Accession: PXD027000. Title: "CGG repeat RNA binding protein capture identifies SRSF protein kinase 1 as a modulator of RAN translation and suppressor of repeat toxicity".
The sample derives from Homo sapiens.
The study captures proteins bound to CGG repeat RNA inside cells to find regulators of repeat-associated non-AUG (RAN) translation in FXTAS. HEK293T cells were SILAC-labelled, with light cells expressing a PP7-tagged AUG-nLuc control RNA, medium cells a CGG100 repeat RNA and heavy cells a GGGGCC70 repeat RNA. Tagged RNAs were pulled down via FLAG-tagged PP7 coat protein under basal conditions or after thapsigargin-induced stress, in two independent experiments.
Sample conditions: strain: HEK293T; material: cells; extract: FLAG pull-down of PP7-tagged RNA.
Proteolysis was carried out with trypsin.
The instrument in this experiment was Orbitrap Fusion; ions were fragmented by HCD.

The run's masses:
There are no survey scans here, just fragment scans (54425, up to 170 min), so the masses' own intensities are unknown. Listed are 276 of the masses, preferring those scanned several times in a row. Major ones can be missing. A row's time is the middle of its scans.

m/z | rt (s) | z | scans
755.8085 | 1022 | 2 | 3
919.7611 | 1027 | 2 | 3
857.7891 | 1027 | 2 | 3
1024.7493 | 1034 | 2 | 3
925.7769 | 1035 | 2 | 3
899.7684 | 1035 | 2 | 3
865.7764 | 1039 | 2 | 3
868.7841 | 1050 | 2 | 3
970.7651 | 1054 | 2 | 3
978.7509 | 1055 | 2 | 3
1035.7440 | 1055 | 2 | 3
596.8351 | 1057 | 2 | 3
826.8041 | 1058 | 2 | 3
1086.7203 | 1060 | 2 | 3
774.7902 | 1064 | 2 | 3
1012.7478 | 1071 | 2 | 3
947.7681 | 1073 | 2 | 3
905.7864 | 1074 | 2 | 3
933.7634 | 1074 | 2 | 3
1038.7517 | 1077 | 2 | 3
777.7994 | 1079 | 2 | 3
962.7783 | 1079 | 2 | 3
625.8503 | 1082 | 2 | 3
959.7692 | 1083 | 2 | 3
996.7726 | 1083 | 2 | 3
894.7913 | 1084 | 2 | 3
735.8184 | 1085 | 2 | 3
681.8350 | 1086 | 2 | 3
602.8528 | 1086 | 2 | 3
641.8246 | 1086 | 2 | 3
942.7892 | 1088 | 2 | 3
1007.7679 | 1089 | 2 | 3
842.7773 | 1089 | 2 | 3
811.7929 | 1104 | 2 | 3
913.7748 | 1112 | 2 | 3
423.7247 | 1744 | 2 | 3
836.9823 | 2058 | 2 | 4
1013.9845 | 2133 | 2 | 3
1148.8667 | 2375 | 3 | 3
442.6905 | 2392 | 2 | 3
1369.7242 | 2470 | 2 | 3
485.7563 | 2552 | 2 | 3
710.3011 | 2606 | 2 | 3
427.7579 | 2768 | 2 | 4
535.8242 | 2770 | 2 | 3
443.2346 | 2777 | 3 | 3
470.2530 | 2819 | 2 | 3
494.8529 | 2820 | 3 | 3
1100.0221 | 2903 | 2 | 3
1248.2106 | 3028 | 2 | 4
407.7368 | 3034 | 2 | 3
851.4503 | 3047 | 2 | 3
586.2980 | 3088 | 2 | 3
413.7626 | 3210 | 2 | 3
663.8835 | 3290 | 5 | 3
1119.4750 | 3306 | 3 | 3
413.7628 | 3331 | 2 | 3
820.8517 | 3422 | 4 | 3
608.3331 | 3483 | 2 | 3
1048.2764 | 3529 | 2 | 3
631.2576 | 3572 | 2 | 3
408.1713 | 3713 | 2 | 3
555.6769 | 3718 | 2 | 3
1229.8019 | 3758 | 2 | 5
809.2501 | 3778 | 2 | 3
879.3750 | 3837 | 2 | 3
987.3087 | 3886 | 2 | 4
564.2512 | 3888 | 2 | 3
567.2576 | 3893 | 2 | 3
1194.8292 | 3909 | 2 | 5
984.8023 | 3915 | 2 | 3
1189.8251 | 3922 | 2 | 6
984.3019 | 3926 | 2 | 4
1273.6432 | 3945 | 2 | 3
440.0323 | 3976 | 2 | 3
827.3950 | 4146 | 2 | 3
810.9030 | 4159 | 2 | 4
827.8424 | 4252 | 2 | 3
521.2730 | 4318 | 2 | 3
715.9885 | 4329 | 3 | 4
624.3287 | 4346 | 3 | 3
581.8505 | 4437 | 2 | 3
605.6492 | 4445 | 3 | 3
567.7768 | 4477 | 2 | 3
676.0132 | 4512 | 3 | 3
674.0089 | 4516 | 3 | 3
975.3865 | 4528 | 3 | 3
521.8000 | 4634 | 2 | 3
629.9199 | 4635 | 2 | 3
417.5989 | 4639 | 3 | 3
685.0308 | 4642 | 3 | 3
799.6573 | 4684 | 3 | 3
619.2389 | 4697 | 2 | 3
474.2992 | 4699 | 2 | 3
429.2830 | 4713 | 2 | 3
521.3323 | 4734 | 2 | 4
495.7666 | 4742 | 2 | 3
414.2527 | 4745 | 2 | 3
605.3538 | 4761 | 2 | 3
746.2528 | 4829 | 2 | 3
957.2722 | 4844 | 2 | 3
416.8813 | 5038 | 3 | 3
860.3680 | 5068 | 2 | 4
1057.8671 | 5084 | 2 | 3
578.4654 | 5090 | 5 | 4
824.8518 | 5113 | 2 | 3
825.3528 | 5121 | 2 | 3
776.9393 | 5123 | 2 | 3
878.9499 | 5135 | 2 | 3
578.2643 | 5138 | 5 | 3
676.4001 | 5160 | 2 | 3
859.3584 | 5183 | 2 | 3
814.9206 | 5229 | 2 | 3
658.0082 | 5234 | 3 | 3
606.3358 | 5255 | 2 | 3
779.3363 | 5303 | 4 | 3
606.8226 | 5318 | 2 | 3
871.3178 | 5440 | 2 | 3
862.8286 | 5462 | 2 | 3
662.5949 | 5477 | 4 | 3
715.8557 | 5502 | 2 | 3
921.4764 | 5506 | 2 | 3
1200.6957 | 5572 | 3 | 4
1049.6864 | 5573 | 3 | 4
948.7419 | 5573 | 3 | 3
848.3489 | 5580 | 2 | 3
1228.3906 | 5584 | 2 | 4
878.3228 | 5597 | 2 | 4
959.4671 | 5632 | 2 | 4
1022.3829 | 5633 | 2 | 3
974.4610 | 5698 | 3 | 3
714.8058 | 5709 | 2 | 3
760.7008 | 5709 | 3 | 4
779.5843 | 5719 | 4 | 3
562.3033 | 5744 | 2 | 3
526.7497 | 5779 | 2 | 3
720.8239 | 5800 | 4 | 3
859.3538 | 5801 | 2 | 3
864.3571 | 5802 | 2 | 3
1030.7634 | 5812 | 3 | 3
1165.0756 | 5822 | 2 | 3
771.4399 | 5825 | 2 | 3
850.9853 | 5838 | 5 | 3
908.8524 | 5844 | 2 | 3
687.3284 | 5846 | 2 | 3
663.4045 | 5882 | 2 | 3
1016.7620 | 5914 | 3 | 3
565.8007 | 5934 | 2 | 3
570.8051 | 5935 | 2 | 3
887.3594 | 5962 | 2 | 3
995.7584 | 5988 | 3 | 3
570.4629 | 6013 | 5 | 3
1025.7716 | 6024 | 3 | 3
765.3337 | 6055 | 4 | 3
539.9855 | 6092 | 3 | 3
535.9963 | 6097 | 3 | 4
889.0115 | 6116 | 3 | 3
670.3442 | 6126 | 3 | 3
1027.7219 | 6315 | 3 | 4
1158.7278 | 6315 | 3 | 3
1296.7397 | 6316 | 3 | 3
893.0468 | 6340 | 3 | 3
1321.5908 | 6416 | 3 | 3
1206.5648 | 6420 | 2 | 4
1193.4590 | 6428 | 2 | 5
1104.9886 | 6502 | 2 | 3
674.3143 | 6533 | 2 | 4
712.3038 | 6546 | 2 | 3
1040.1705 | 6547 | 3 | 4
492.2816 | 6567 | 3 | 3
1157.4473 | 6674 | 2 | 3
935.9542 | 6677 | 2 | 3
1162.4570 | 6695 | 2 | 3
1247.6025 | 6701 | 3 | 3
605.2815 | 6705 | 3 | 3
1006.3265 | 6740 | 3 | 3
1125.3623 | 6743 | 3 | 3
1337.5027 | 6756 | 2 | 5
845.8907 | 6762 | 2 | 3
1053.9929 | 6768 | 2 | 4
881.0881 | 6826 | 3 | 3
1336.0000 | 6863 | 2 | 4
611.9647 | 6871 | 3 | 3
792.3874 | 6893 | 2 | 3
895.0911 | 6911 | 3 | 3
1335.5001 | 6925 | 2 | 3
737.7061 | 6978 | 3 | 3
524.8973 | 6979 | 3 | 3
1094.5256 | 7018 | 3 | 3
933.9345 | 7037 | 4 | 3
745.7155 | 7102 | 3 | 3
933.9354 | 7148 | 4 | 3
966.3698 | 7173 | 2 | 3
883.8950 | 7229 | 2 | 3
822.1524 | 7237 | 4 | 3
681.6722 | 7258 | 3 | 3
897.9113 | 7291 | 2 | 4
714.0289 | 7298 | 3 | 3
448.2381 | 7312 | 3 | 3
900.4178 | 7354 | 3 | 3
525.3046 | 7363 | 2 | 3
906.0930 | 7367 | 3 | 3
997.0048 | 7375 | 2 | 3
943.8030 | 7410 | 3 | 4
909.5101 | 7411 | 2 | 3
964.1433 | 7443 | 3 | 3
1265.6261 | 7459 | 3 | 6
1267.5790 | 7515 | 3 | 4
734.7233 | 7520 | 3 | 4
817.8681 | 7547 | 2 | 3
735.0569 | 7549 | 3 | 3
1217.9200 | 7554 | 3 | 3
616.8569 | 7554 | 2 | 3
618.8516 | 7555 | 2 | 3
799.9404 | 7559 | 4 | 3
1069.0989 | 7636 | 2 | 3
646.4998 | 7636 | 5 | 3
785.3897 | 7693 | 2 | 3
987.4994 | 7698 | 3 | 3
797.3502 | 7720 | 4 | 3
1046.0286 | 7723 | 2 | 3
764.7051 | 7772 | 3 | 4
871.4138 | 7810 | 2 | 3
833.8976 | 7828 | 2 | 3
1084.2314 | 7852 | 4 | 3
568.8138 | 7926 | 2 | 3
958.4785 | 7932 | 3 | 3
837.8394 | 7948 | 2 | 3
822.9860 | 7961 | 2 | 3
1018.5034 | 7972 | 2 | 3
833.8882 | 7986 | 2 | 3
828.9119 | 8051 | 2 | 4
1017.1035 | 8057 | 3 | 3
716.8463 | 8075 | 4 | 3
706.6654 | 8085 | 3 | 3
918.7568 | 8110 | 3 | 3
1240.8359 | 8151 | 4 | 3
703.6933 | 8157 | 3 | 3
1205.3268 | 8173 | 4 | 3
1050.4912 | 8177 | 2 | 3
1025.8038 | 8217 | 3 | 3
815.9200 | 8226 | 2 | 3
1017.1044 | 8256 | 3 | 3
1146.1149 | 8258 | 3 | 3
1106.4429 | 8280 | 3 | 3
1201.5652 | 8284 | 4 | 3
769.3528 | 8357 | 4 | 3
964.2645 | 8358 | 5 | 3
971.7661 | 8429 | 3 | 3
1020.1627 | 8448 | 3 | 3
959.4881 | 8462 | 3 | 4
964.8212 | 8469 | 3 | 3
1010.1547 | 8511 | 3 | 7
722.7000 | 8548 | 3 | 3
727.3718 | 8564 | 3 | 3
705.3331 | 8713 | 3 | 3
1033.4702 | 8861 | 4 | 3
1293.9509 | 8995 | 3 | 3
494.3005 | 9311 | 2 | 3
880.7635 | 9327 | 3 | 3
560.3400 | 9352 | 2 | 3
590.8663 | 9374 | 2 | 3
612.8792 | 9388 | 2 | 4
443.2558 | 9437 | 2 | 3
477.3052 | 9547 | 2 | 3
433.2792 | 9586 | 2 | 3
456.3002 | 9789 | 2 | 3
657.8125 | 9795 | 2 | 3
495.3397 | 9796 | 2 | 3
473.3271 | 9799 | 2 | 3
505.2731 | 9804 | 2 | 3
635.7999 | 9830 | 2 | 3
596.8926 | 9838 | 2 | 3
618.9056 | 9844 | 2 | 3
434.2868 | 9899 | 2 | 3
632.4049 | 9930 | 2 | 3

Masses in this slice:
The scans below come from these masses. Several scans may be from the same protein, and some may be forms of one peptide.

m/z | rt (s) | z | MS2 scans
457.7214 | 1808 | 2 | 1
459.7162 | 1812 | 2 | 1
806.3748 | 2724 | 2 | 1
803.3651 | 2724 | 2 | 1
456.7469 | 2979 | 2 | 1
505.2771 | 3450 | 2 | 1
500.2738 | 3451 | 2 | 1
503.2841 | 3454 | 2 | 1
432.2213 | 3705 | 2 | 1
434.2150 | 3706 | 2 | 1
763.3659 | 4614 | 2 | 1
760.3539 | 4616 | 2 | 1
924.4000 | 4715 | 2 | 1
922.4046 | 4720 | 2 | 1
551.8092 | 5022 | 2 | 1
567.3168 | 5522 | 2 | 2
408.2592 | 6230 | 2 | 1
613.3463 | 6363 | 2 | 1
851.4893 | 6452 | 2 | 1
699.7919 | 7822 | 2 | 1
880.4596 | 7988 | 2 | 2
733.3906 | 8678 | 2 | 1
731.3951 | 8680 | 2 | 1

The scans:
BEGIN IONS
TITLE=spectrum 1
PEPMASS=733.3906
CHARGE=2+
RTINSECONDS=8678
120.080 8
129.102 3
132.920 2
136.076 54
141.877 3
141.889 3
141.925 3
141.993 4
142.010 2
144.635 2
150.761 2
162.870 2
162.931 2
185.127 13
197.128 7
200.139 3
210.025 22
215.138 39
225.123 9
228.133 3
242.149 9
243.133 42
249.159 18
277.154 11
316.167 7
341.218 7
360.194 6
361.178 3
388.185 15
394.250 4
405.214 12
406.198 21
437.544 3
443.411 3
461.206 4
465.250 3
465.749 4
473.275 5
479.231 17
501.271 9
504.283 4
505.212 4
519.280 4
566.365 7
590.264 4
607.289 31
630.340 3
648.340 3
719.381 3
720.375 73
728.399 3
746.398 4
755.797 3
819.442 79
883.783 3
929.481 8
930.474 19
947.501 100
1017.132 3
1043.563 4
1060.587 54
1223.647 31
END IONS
Top candidate: ELYLQVIQYMR[Label:13C(6)15N(4)]
P(correct): 99%
Ion assignments:
185.127  y1
316.167  y2
479.231  y3
607.289  y4
720.375  y5
819.442  y6
947.501  y7
1060.587  y8
1223.647  y9
243.133  b2
406.198  b3
519.280  b4
590.264  y4-NH3
930.474  y7-NH3
1043.563  y8-NH3
225.123  b2-H2O
388.185  b3-H2O
501.271  b4-H2O
728.399  b6-H2O
215.138  a2
200.139  int. QV-CO
228.133  int. QV
242.149  int. LQ
249.159  int. LY-CO
277.154  int. LY
341.218  int. LQV
405.214  int. YLQ
504.283  int. YLQV
136.076  imm Y

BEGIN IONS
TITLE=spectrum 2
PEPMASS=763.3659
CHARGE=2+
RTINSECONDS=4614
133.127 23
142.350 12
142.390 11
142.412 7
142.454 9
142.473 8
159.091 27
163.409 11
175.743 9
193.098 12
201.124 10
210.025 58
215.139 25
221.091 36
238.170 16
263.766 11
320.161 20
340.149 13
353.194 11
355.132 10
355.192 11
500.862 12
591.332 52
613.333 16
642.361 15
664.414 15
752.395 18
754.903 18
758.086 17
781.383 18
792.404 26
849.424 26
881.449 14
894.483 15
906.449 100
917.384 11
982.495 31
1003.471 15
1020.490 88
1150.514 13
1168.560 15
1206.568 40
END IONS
Top candidate: GYVWNGGSNPQANR[Label:13C(6)]
P(correct): 99%
Ion assignments:
591.332  y5
792.404  y7
849.424  y8
906.449  y9
1020.490  y10
1206.568  y11
221.091  b2
320.161  b3
1003.471  y10-NH3
917.384  b9-H2O
193.098  a2
159.091  imm W

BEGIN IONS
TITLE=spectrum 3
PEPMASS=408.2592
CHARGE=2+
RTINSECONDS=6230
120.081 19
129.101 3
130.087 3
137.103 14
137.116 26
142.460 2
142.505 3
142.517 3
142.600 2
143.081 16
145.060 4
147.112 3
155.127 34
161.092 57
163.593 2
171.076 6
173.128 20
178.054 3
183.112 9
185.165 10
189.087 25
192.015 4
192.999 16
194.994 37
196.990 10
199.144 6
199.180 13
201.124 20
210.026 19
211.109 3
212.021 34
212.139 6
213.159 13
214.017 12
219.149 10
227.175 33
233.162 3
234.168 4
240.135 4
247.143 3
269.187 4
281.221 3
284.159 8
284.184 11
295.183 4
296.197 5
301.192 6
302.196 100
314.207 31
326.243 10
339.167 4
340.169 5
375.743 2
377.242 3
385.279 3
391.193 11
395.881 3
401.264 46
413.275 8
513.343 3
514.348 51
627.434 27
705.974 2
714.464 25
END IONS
Top candidate: TSILVFK[Label:13C(6)15N(2)]
P(correct): 99%
Ion assignments:
155.127  y1
302.196  y2
401.264  y3
514.348  y4
627.434  y5
714.464  y6
189.087  b2
137.116  y1-H2O
284.184  y2-H2O
171.076  b2-H2O
284.159  b3-H2O
161.092  a2
173.128  int. SI-CO
183.112  int. SI-H2O
185.165  int. LV-CO
199.180  int. IL-CO
201.124  int. SI
213.159  int. LV
219.149  int. VF-CO
227.175  int. IL
247.143  int. VF
296.197  int. SIL-H2O
314.207  int. SIL
326.243  int. ILV
413.275  int. SILV
120.081  imm F

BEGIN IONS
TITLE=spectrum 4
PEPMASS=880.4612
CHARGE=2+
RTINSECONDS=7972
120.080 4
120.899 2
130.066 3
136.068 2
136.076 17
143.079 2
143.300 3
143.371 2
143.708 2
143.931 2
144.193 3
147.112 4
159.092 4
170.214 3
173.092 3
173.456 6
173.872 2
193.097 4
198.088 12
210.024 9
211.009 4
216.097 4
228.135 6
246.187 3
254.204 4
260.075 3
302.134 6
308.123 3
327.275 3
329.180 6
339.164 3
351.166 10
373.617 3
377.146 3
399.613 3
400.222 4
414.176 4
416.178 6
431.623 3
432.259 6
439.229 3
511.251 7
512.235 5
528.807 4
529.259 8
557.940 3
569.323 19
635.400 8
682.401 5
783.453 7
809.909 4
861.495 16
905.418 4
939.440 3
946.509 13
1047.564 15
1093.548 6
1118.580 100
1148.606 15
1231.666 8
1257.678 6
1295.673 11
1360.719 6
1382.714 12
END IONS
Top candidate: LNTAEIPC[Carbamidomethyl]PEPIMLR[Label:13C(6)]
P(correct): 99%
Ion assignments:
635.400  y5
861.495  y7
1118.580  y9
1231.666  y10
1360.719  y11
228.135  b2
329.180  b3
400.222  b4
529.259  b5
511.251  b5-H2O
512.235  b5-NH3
302.134  int. TAE
416.178  int. NTAE

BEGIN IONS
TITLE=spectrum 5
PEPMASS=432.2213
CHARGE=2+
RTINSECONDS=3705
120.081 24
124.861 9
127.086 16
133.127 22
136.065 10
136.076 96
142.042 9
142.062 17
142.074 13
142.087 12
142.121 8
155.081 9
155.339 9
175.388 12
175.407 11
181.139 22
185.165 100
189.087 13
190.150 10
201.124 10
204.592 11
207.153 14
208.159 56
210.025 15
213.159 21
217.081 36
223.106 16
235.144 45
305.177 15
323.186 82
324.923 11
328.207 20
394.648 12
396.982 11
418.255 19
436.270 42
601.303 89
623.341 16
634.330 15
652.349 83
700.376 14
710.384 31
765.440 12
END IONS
Top candidate: YVSGEFR[Label:13C(6)]
P(correct): 98%
Ion assignments:
181.139  y1
328.207  y2
601.303  y5
700.376  y6
235.144  a2
120.081  imm F
136.076  imm Y

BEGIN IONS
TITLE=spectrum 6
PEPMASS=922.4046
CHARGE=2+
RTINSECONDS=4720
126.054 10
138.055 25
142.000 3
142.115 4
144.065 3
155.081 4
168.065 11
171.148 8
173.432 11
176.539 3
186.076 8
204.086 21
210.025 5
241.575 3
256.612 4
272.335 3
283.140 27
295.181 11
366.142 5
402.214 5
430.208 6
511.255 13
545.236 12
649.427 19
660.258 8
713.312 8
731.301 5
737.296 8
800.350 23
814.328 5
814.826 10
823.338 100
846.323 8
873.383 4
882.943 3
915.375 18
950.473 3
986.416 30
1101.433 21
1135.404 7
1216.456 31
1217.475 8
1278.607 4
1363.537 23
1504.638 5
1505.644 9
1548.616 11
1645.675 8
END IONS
Top candidate: VVPGQFDDADSSDSENR[Label:13C(6)]
P(correct): 99%
Ion assignments:
295.181  y2
511.255  y4
713.312  y6
800.350  y7
915.375  y8
986.416  y9
1101.433  y10
1216.456  y11
1363.537  y12
1548.616  y14
1645.675  y15
823.338  y15^2
737.296  y13-H2O^2
814.328  y15-H2O^2
814.826  y15-NH3^2
171.148  a2
155.081  int. PG
283.140  int. PGQ
430.208  int. PGQF
545.236  int. PGQFD

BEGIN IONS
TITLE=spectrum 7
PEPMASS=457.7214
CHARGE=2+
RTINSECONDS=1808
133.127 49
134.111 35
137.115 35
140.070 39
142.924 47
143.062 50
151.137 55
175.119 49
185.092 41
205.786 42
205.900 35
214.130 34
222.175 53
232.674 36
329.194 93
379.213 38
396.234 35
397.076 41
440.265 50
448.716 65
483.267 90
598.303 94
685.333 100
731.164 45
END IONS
Top candidate: QTSDSSSAK[Label:2H(4)]
P(correct): 99%
Ion assignments:
151.137  y1
222.175  y2
396.234  y4
483.267  y5
598.303  y6
685.333  y7
133.127  y1-H2O
134.111  y1-NH3
379.213  y4-NH3
448.716  p-H2O^2

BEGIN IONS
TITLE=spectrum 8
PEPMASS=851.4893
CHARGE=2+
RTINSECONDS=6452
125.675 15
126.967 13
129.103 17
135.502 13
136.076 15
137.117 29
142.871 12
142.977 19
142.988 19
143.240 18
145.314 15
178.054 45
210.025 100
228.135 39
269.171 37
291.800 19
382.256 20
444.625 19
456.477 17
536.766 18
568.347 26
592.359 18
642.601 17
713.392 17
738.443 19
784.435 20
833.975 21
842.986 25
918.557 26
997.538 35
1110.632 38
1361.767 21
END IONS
Top candidate: INLDK[Label:13C(6)15N(2)]LNVTDSVINK[Label:13C(6)15N(2)]
P(correct): 99%
Ion assignments:
269.171  y2
382.256  y3
784.435  y7
997.538  y9
1110.632  y10
1361.767  y12
228.135  b2
592.359  b5
918.557  b8
137.117  y1-H2O
842.986  p-NH3^2

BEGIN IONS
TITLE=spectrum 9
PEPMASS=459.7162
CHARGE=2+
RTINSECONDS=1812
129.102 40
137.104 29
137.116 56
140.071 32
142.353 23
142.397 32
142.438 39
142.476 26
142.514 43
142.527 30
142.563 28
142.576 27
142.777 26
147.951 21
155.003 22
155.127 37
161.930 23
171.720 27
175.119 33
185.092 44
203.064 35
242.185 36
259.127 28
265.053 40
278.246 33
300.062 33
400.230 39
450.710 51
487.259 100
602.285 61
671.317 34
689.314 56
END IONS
Against scan 7, the neutral mass is about 3.99 Da heavier. Shifted by that mass: scan 7's y1 to 155.127, y4 to 400.230, y5 to 487.259, y6 to 602.285, y7 to 689.314.
Top candidate: QTSDSSSAK[Label:13C(6)15N(2)]
P(correct): 99%
Ion assignments:
155.127  y1
400.230  y4
487.259  y5
602.285  y6
689.314  y7
137.116  y1-H2O
671.317  y7-H2O
450.710  p-H2O^2

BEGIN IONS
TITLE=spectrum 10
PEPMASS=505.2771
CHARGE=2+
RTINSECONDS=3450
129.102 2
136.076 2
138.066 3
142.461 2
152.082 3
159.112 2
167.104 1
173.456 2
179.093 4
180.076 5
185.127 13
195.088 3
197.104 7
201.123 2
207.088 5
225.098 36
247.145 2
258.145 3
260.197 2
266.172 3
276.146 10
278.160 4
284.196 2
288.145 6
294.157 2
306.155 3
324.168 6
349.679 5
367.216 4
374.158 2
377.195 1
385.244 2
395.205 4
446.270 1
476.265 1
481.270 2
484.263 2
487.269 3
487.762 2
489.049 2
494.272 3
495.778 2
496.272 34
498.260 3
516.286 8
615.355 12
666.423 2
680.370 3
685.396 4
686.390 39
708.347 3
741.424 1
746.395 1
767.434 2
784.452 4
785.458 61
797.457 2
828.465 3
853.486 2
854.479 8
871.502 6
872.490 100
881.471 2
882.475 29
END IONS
Top candidate: HSVAVMTVR[Label:13C(6)15N(4)]
P(correct): 99%
Ion assignments:
185.127  y1
284.196  y2
385.244  y3
516.286  y4
615.355  y5
686.390  y6
785.458  y7
872.490  y8
225.098  b2
324.168  b3
395.205  b4
494.272  b5
854.479  y8-H2O
207.088  b2-H2O
306.155  b3-H2O
377.195  b4-H2O
476.265  b5-H2O
708.347  b7-H2O
197.104  a2
496.272  p-H2O^2
201.123  int. TV
258.145  int. SVA

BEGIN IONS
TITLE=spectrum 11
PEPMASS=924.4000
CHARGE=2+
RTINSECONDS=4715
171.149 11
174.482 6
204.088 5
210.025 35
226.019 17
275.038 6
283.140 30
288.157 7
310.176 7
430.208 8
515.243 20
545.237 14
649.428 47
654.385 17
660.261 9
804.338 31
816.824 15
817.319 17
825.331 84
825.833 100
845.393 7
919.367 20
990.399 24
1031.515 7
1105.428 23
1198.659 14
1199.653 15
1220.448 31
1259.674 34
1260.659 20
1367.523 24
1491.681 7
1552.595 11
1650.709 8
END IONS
Relative to scan 6, this peptide measures about 3.99 Da heavier. Moved by the same mass: scan 6's y4 to 515.243, y7 to 804.338, y8 to 919.367, y9 to 990.399, y10 to 1105.428.
Top candidate: VVPGQFDDADSSDSENR[Label:13C(6)15N(4)]
P(correct): 99%
Ion assignments:
515.243  y4
804.338  y7
919.367  y8
990.399  y9
1105.428  y10
1220.448  y11
1367.523  y12
1552.595  y14
825.331  y15^2
816.824  y15-NH3^2
171.149  a2
283.140  int. PGQ
430.208  int. PGQF
545.237  int. PGQFD
660.261  int. PGQFDD
817.319  y15-NH3^2 M+1
825.833  y15^2 M+1

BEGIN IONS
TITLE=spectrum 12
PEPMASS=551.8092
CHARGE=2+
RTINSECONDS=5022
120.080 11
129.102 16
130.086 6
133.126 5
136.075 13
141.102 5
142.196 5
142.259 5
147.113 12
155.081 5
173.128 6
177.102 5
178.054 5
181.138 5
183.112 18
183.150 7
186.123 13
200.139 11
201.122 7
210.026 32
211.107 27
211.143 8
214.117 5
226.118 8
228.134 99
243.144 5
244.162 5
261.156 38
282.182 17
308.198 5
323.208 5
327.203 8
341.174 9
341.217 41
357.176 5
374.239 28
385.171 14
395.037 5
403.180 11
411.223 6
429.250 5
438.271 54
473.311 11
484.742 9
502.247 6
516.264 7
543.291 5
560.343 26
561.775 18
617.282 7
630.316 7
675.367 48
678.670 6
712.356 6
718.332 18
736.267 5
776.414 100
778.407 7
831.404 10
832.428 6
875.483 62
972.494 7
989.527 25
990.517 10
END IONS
Top candidate: LNVTDSVINK
P(correct): 99%
Ion assignments:
147.113  y1
261.156  y2
374.239  y3
473.311  y4
560.343  y5
675.367  y6
776.414  y7
875.483  y8
989.527  y9
228.134  b2
327.203  b3
129.102  y1-H2O
130.086  y1-NH3
243.144  y2-H2O
972.494  y9-NH3
211.107  b2-NH3
411.223  b4-NH3
712.356  b7-NH3
200.139  a2
543.291  p-NH3^2
173.128  int. VT-CO
183.112  int. VT-H2O
186.123  int. NV-CO
201.122  int. VT
214.117  int. NV
403.180  int. VTDS

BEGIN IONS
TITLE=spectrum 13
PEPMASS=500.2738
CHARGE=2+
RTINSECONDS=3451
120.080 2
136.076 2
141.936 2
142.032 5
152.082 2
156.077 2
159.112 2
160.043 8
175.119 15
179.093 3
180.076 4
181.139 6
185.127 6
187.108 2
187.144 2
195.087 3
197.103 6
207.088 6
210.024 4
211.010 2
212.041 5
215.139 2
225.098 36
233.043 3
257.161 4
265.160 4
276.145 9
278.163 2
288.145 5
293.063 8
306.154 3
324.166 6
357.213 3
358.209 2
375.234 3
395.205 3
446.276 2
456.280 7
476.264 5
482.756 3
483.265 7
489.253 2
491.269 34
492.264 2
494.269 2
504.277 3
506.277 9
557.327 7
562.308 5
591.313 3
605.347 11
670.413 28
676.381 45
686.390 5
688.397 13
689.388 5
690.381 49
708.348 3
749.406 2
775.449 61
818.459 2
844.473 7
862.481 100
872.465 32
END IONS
Compared with scan 10, the neutral mass is about 10.01 Da lighter. Recurring here: that scan's b2, b3, b4 and b5. Moved by the same mass: scan 10's y1 to 175.119, y3 to 375.234, y4 to 506.277, y5 to 605.347, y6 to 676.381.
Top candidate: HSVAVMTVR
P(correct): 99%
Ion assignments:
175.119  y1
375.234  y3
506.277  y4
605.347  y5
676.381  y6
775.449  y7
862.481  y8
225.098  b2
324.166  b3
395.205  b4
494.269  b5
257.161  y2-NH3
358.209  y3-NH3
489.253  y4-NH3
844.473  y8-H2O
207.088  b2-H2O
306.154  b3-H2O
476.264  b5-H2O
708.348  b7-H2O
197.103  a2
491.269  p-H2O^2
159.112  int. SV-CO
187.108  int. SV
357.213  int. SVAV

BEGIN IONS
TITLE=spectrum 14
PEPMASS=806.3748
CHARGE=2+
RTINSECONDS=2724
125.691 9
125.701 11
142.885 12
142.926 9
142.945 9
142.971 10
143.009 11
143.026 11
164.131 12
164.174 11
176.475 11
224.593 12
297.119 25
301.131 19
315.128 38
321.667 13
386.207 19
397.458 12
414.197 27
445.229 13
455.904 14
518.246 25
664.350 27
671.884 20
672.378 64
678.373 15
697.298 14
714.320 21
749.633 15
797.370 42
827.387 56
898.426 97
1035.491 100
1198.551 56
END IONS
Top candidate: EANVYHASTANGESR[Label:13C(6)]
P(correct): 90%
Ion assignments:
827.387  y8
898.426  y9
1035.491  y10
518.246  y10^2
1198.551  y11
315.128  b3
414.197  b4
714.320  b6
297.119  b3-H2O
697.298  b6-NH3
797.370  p-H2O^2

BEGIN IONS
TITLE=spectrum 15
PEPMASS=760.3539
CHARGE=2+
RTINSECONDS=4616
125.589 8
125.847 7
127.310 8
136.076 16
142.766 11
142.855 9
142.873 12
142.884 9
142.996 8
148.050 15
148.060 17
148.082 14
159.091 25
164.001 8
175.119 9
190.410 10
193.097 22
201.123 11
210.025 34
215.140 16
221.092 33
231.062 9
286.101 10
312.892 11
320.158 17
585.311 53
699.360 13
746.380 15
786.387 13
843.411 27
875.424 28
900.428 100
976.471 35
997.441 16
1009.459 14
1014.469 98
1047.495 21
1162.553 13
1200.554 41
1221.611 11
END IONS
Compared with scan 2, the neutral mass is about 6.02 Da lighter. Recurring here: that scan's b2 and b3. Moved by the same mass: scan 2's y5 to 585.311, y7 to 786.387, y8 to 843.411, y9 to 900.428, y10 to 1014.469.
Top candidate: GYVWNGGSNPQANR
P(correct): 99%
Ion assignments:
175.119  y1
585.311  y5
699.360  y6
786.387  y7
843.411  y8
900.428  y9
1014.469  y10
1200.554  y11
221.092  b2
320.158  b3
997.441  y10-NH3
193.097  a2
136.076  imm Y
159.091  imm W

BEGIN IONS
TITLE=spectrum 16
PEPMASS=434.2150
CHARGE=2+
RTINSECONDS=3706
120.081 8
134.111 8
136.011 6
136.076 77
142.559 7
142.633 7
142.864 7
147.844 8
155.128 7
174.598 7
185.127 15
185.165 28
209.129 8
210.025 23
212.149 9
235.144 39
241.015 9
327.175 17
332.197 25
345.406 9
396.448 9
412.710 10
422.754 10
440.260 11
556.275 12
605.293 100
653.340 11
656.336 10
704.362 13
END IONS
Compared with scan 5, the neutral mass is about 3.99 Da heavier. Shifted by that mass: scan 5's y1 to 185.127, y2 to 332.197, y5 to 605.293, y6 to 704.362.
Top candidate: YVSGEFR[Label:13C(6)15N(4)]
P(correct): 98%
Ion assignments:
185.127  y1
332.197  y2
605.293  y5
704.362  y6
235.144  a2
120.081  imm F
136.076  imm Y

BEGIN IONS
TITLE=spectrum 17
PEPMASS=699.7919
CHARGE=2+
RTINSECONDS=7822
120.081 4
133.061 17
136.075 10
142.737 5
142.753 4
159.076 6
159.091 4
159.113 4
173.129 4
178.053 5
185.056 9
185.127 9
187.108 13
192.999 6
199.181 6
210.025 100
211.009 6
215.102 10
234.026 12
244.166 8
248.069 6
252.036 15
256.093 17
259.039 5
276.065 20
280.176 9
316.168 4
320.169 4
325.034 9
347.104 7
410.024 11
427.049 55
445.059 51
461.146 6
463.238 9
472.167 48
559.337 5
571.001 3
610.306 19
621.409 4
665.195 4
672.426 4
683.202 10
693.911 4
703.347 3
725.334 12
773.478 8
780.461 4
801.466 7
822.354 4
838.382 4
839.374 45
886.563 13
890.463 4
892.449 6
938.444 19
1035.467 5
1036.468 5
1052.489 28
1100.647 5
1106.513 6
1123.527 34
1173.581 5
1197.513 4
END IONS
Top candidate: DC[Carbamidomethyl]ANVNDFFMR[Label:13C(6)15N(4)]
P(correct): 99%
Ion assignments:
185.127  y1
316.168  y2
463.238  y3
610.306  y4
725.334  y5
839.374  y6
938.444  y7
1052.489  y8
1123.527  y9
276.065  b2
347.104  b3
461.146  b4
822.354  y6-NH3
1035.467  y8-NH3
248.069  a2
120.081  imm F
1036.468  y8-NH3 M+1

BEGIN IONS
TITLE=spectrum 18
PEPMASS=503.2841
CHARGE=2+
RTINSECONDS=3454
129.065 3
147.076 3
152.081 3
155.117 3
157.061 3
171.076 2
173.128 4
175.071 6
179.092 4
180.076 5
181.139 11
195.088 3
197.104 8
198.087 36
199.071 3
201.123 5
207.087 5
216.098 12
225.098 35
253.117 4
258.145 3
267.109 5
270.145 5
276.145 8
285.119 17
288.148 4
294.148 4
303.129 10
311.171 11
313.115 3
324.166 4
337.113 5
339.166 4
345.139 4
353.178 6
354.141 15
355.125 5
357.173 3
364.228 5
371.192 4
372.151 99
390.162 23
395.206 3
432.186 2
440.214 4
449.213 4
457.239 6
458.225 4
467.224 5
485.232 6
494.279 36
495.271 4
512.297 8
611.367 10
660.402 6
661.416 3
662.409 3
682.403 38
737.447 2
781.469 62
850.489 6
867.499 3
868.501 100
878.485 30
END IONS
Compared with scan 13, this peptide measures about 6.02 Da heavier. The peaks in common include that scan's b2, b3, b4 and b5. Shifted by that mass: scan 13's y1 to 181.139, y4 to 512.297, y5 to 611.367, y6 to 682.403, y7 to 781.469.
Top candidate: HSVAVMTVR[Label:13C(6)]
P(correct): 99%
Ion assignments:
181.139  y1
512.297  y4
611.367  y5
682.403  y6
781.469  y7
868.501  y8
225.098  b2
324.166  b3
395.206  b4
494.279  b5
364.228  y3-NH3
495.271  y4-NH3
850.489  y8-H2O
207.087  b2-H2O
197.104  a2
173.128  int. TV-CO
201.123  int. TV
258.145  int. SVA

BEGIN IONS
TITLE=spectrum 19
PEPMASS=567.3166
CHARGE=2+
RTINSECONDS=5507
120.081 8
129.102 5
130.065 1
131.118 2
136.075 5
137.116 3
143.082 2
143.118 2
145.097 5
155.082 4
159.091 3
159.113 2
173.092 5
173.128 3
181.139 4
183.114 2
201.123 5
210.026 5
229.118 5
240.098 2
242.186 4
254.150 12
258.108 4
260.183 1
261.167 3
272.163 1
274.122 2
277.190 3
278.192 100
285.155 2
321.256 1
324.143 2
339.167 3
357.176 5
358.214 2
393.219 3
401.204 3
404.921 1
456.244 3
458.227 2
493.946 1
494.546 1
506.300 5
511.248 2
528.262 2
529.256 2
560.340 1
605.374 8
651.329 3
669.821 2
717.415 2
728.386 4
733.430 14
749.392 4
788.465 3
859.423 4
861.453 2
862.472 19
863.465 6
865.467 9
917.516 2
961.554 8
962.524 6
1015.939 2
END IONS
Top candidate: ATVEQVLDPR[Label:13C(6)]
P(correct): 99%
Ion assignments:
181.139  y1
278.192  y2
393.219  y3
506.300  y4
605.374  y5
733.430  y6
862.472  y7
961.554  y8
173.092  b2
272.163  b3
401.204  b4
529.256  b5
260.183  y2-H2O
261.167  y2-NH3
358.214  y6-H2O^2
155.082  b2-H2O
254.150  b3-H2O
511.248  b5-H2O
145.097  a2
173.128  int. TV-CO
183.114  int. TV-H2O
201.123  int. TV
229.118  int. VE
240.098  int. EQ-H2O
258.108  int. EQ
339.167  int. VEQ-H2O
357.176  int. VEQ
456.244  int. VEQV
458.227  int. TVEQ

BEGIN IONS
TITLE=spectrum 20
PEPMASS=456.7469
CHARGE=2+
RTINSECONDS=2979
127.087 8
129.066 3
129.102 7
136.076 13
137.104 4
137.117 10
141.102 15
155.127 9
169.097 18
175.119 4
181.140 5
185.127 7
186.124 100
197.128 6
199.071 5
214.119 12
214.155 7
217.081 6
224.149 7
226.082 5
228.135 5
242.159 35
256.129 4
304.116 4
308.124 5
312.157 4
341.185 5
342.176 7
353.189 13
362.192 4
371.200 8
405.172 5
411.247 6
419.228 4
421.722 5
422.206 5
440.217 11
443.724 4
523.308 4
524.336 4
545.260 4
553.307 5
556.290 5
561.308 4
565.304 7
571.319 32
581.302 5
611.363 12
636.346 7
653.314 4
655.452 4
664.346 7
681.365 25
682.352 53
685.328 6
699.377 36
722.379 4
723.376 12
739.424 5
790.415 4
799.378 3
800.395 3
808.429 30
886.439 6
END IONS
Top candidate: NVQLSESK[Label:13C(6)15N(2)]
P(correct): 99%
Ion assignments:
155.127  y1
242.159  y2
371.200  y3
571.319  y5
699.377  y6
214.119  b2
342.176  b3
137.117  y1-H2O
224.149  y2-H2O
353.189  y3-H2O
553.307  y5-H2O
681.365  y6-H2O
682.352  y6-NH3
341.185  y6-H2O^2
186.124  a2
199.071  int. SE-H2O
217.081  int. SE
228.135  int. VQ
304.116  int. SES

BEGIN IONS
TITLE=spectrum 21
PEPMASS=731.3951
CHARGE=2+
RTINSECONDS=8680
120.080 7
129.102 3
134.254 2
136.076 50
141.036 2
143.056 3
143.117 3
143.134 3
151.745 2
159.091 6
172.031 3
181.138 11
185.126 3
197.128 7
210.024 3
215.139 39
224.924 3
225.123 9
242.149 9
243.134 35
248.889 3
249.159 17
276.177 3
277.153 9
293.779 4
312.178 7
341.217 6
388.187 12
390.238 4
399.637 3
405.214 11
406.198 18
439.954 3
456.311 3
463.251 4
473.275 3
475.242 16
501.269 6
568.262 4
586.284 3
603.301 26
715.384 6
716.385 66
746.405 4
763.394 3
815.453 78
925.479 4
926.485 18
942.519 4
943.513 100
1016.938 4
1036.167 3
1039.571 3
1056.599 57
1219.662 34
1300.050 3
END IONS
Relative to scan 1, this peptide measures about 3.99 Da lighter. Recurring here: scan 1's b2 and b3. Moved by the same mass: that scan's y1 to 181.138, y2 to 312.178, y3 to 475.242, y4 to 603.301, y5 to 716.385.
Top candidate: ELYLQVIQYMR[Label:13C(6)]
P(correct): 99%
Ion assignments:
181.138  y1
312.178  y2
475.242  y3
603.301  y4
716.385  y5
815.453  y6
943.513  y7
1056.599  y8
1219.662  y9
243.134  b2
406.198  b3
746.405  b6
926.485  y7-NH3
1039.571  y8-NH3
225.123  b2-H2O
388.187  b3-H2O
501.269  b4-H2O
215.139  a2
242.149  int. LQ
249.159  int. LY-CO
277.153  int. LY
341.217  int. LQV
390.238  int. LYL
405.214  int. YLQ
136.076  imm Y

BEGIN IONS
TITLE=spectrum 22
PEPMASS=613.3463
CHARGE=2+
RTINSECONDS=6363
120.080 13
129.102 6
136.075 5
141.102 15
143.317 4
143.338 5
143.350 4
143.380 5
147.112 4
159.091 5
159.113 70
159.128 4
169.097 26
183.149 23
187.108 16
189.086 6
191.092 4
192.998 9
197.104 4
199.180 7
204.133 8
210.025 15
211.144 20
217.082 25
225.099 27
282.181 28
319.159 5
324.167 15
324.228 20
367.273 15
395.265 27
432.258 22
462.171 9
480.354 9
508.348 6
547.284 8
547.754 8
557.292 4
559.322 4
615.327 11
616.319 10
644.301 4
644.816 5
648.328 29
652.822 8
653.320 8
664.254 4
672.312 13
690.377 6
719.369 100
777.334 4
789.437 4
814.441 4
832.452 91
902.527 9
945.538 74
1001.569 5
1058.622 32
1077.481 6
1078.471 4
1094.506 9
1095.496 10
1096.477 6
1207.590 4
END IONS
Top candidate: no confident match

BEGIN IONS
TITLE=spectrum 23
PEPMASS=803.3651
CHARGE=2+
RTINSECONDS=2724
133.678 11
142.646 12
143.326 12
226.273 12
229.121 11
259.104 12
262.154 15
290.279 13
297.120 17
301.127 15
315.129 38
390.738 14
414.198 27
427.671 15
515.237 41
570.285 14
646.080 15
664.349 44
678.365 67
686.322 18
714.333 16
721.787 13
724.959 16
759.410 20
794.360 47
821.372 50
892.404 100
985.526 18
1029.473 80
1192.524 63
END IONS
Relative to scan 14, this peptide measures about 6.02 Da lighter. Recurring here: that scan's b3, b4 and b6. Shifted by that mass, divided by the ion's charge: that scan's y8 to 821.372, y9 to 892.404, y10 to 1029.473, y10^2 to 515.237, y11 to 1192.524.
Top candidate: EANVYHASTANGESR
P(correct): 90%
Ion assignments:
262.154  y2
821.372  y8
892.404  y9
1029.473  y10
515.237  y10^2
1192.524  y11
315.129  b3
414.198  b4
714.333  b6
297.120  b3-H2O
686.322  a6
794.360  p-H2O^2
301.127  int. YH

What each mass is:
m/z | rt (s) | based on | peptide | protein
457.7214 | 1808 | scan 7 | QTSDSSSAK[Label:2H(4)] | RIOK1
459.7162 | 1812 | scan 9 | QTSDSSSAK[Label:13C(6)15N(2)] | RIOK1
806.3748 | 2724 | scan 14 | EANVYHASTANGESR[Label:13C(6)] | RIOK1
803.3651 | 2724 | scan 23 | EANVYHASTANGESR | RIOK1
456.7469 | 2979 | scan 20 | NVQLSESK[Label:13C(6)15N(2)] | RIOK1
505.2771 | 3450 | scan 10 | HSVAVMTVR[Label:13C(6)15N(4)] | RIOK1
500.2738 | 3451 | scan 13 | HSVAVMTVR | RIOK1
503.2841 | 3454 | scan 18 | HSVAVMTVR[Label:13C(6)] | RIOK1
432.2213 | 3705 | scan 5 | YVSGEFR[Label:13C(6)] | RIOK1
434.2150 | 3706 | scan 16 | YVSGEFR[Label:13C(6)15N(4)] | RIOK1
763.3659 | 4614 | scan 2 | GYVWNGGSNPQANR[Label:13C(6)] | RIOK1
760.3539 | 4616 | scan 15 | GYVWNGGSNPQANR | RIOK1
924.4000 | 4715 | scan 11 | VVPGQFDDADSSDSENR[Label:13C(6)15N(4)] | RIOK1
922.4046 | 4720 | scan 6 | VVPGQFDDADSSDSENR[Label:13C(6)] | RIOK1
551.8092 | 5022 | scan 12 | LNVTDSVINK | RIOK1
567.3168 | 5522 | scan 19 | ATVEQVLDPR[Label:13C(6)] | RIOK1
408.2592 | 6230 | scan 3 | TSILVFK[Label:13C(6)15N(2)] | RIOK1
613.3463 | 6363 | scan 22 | no label | -
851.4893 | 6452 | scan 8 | INLDK[Label:13C(6)15N(2)]LNVTDSVINK[Label:13C(6)15N(2)] | RIOK1
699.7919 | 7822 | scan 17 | DC[Carbamidomethyl]ANVNDFFMR[Label:13C(6)15N(4)] | RIOK1
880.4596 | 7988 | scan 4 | LNTAEIPC[Carbamidomethyl]PEPIMLR[Label:13C(6)] | RIOK1
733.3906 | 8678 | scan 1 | ELYLQVIQYMR[Label:13C(6)15N(4)] | RIOK1
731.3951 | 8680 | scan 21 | ELYLQVIQYMR[Label:13C(6)] | RIOK1

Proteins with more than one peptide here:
- Scans 1, 2, 3, 4, 5, 6, 7, 8, 9, 10, 11, 12, 13, 14, 15, 16, 17, 18, 19, 20, 21 and 23: 14 peptides of Serine/threonine-protein kinase RIO1 (RIOK1, Q9BRS2). These scans cover residues 11-27, 82-104, 120-134, 156-165, 191-205, 212-218, 223-229, 257-271, 292-299, 302-312 and 360-379 of its 568 residues.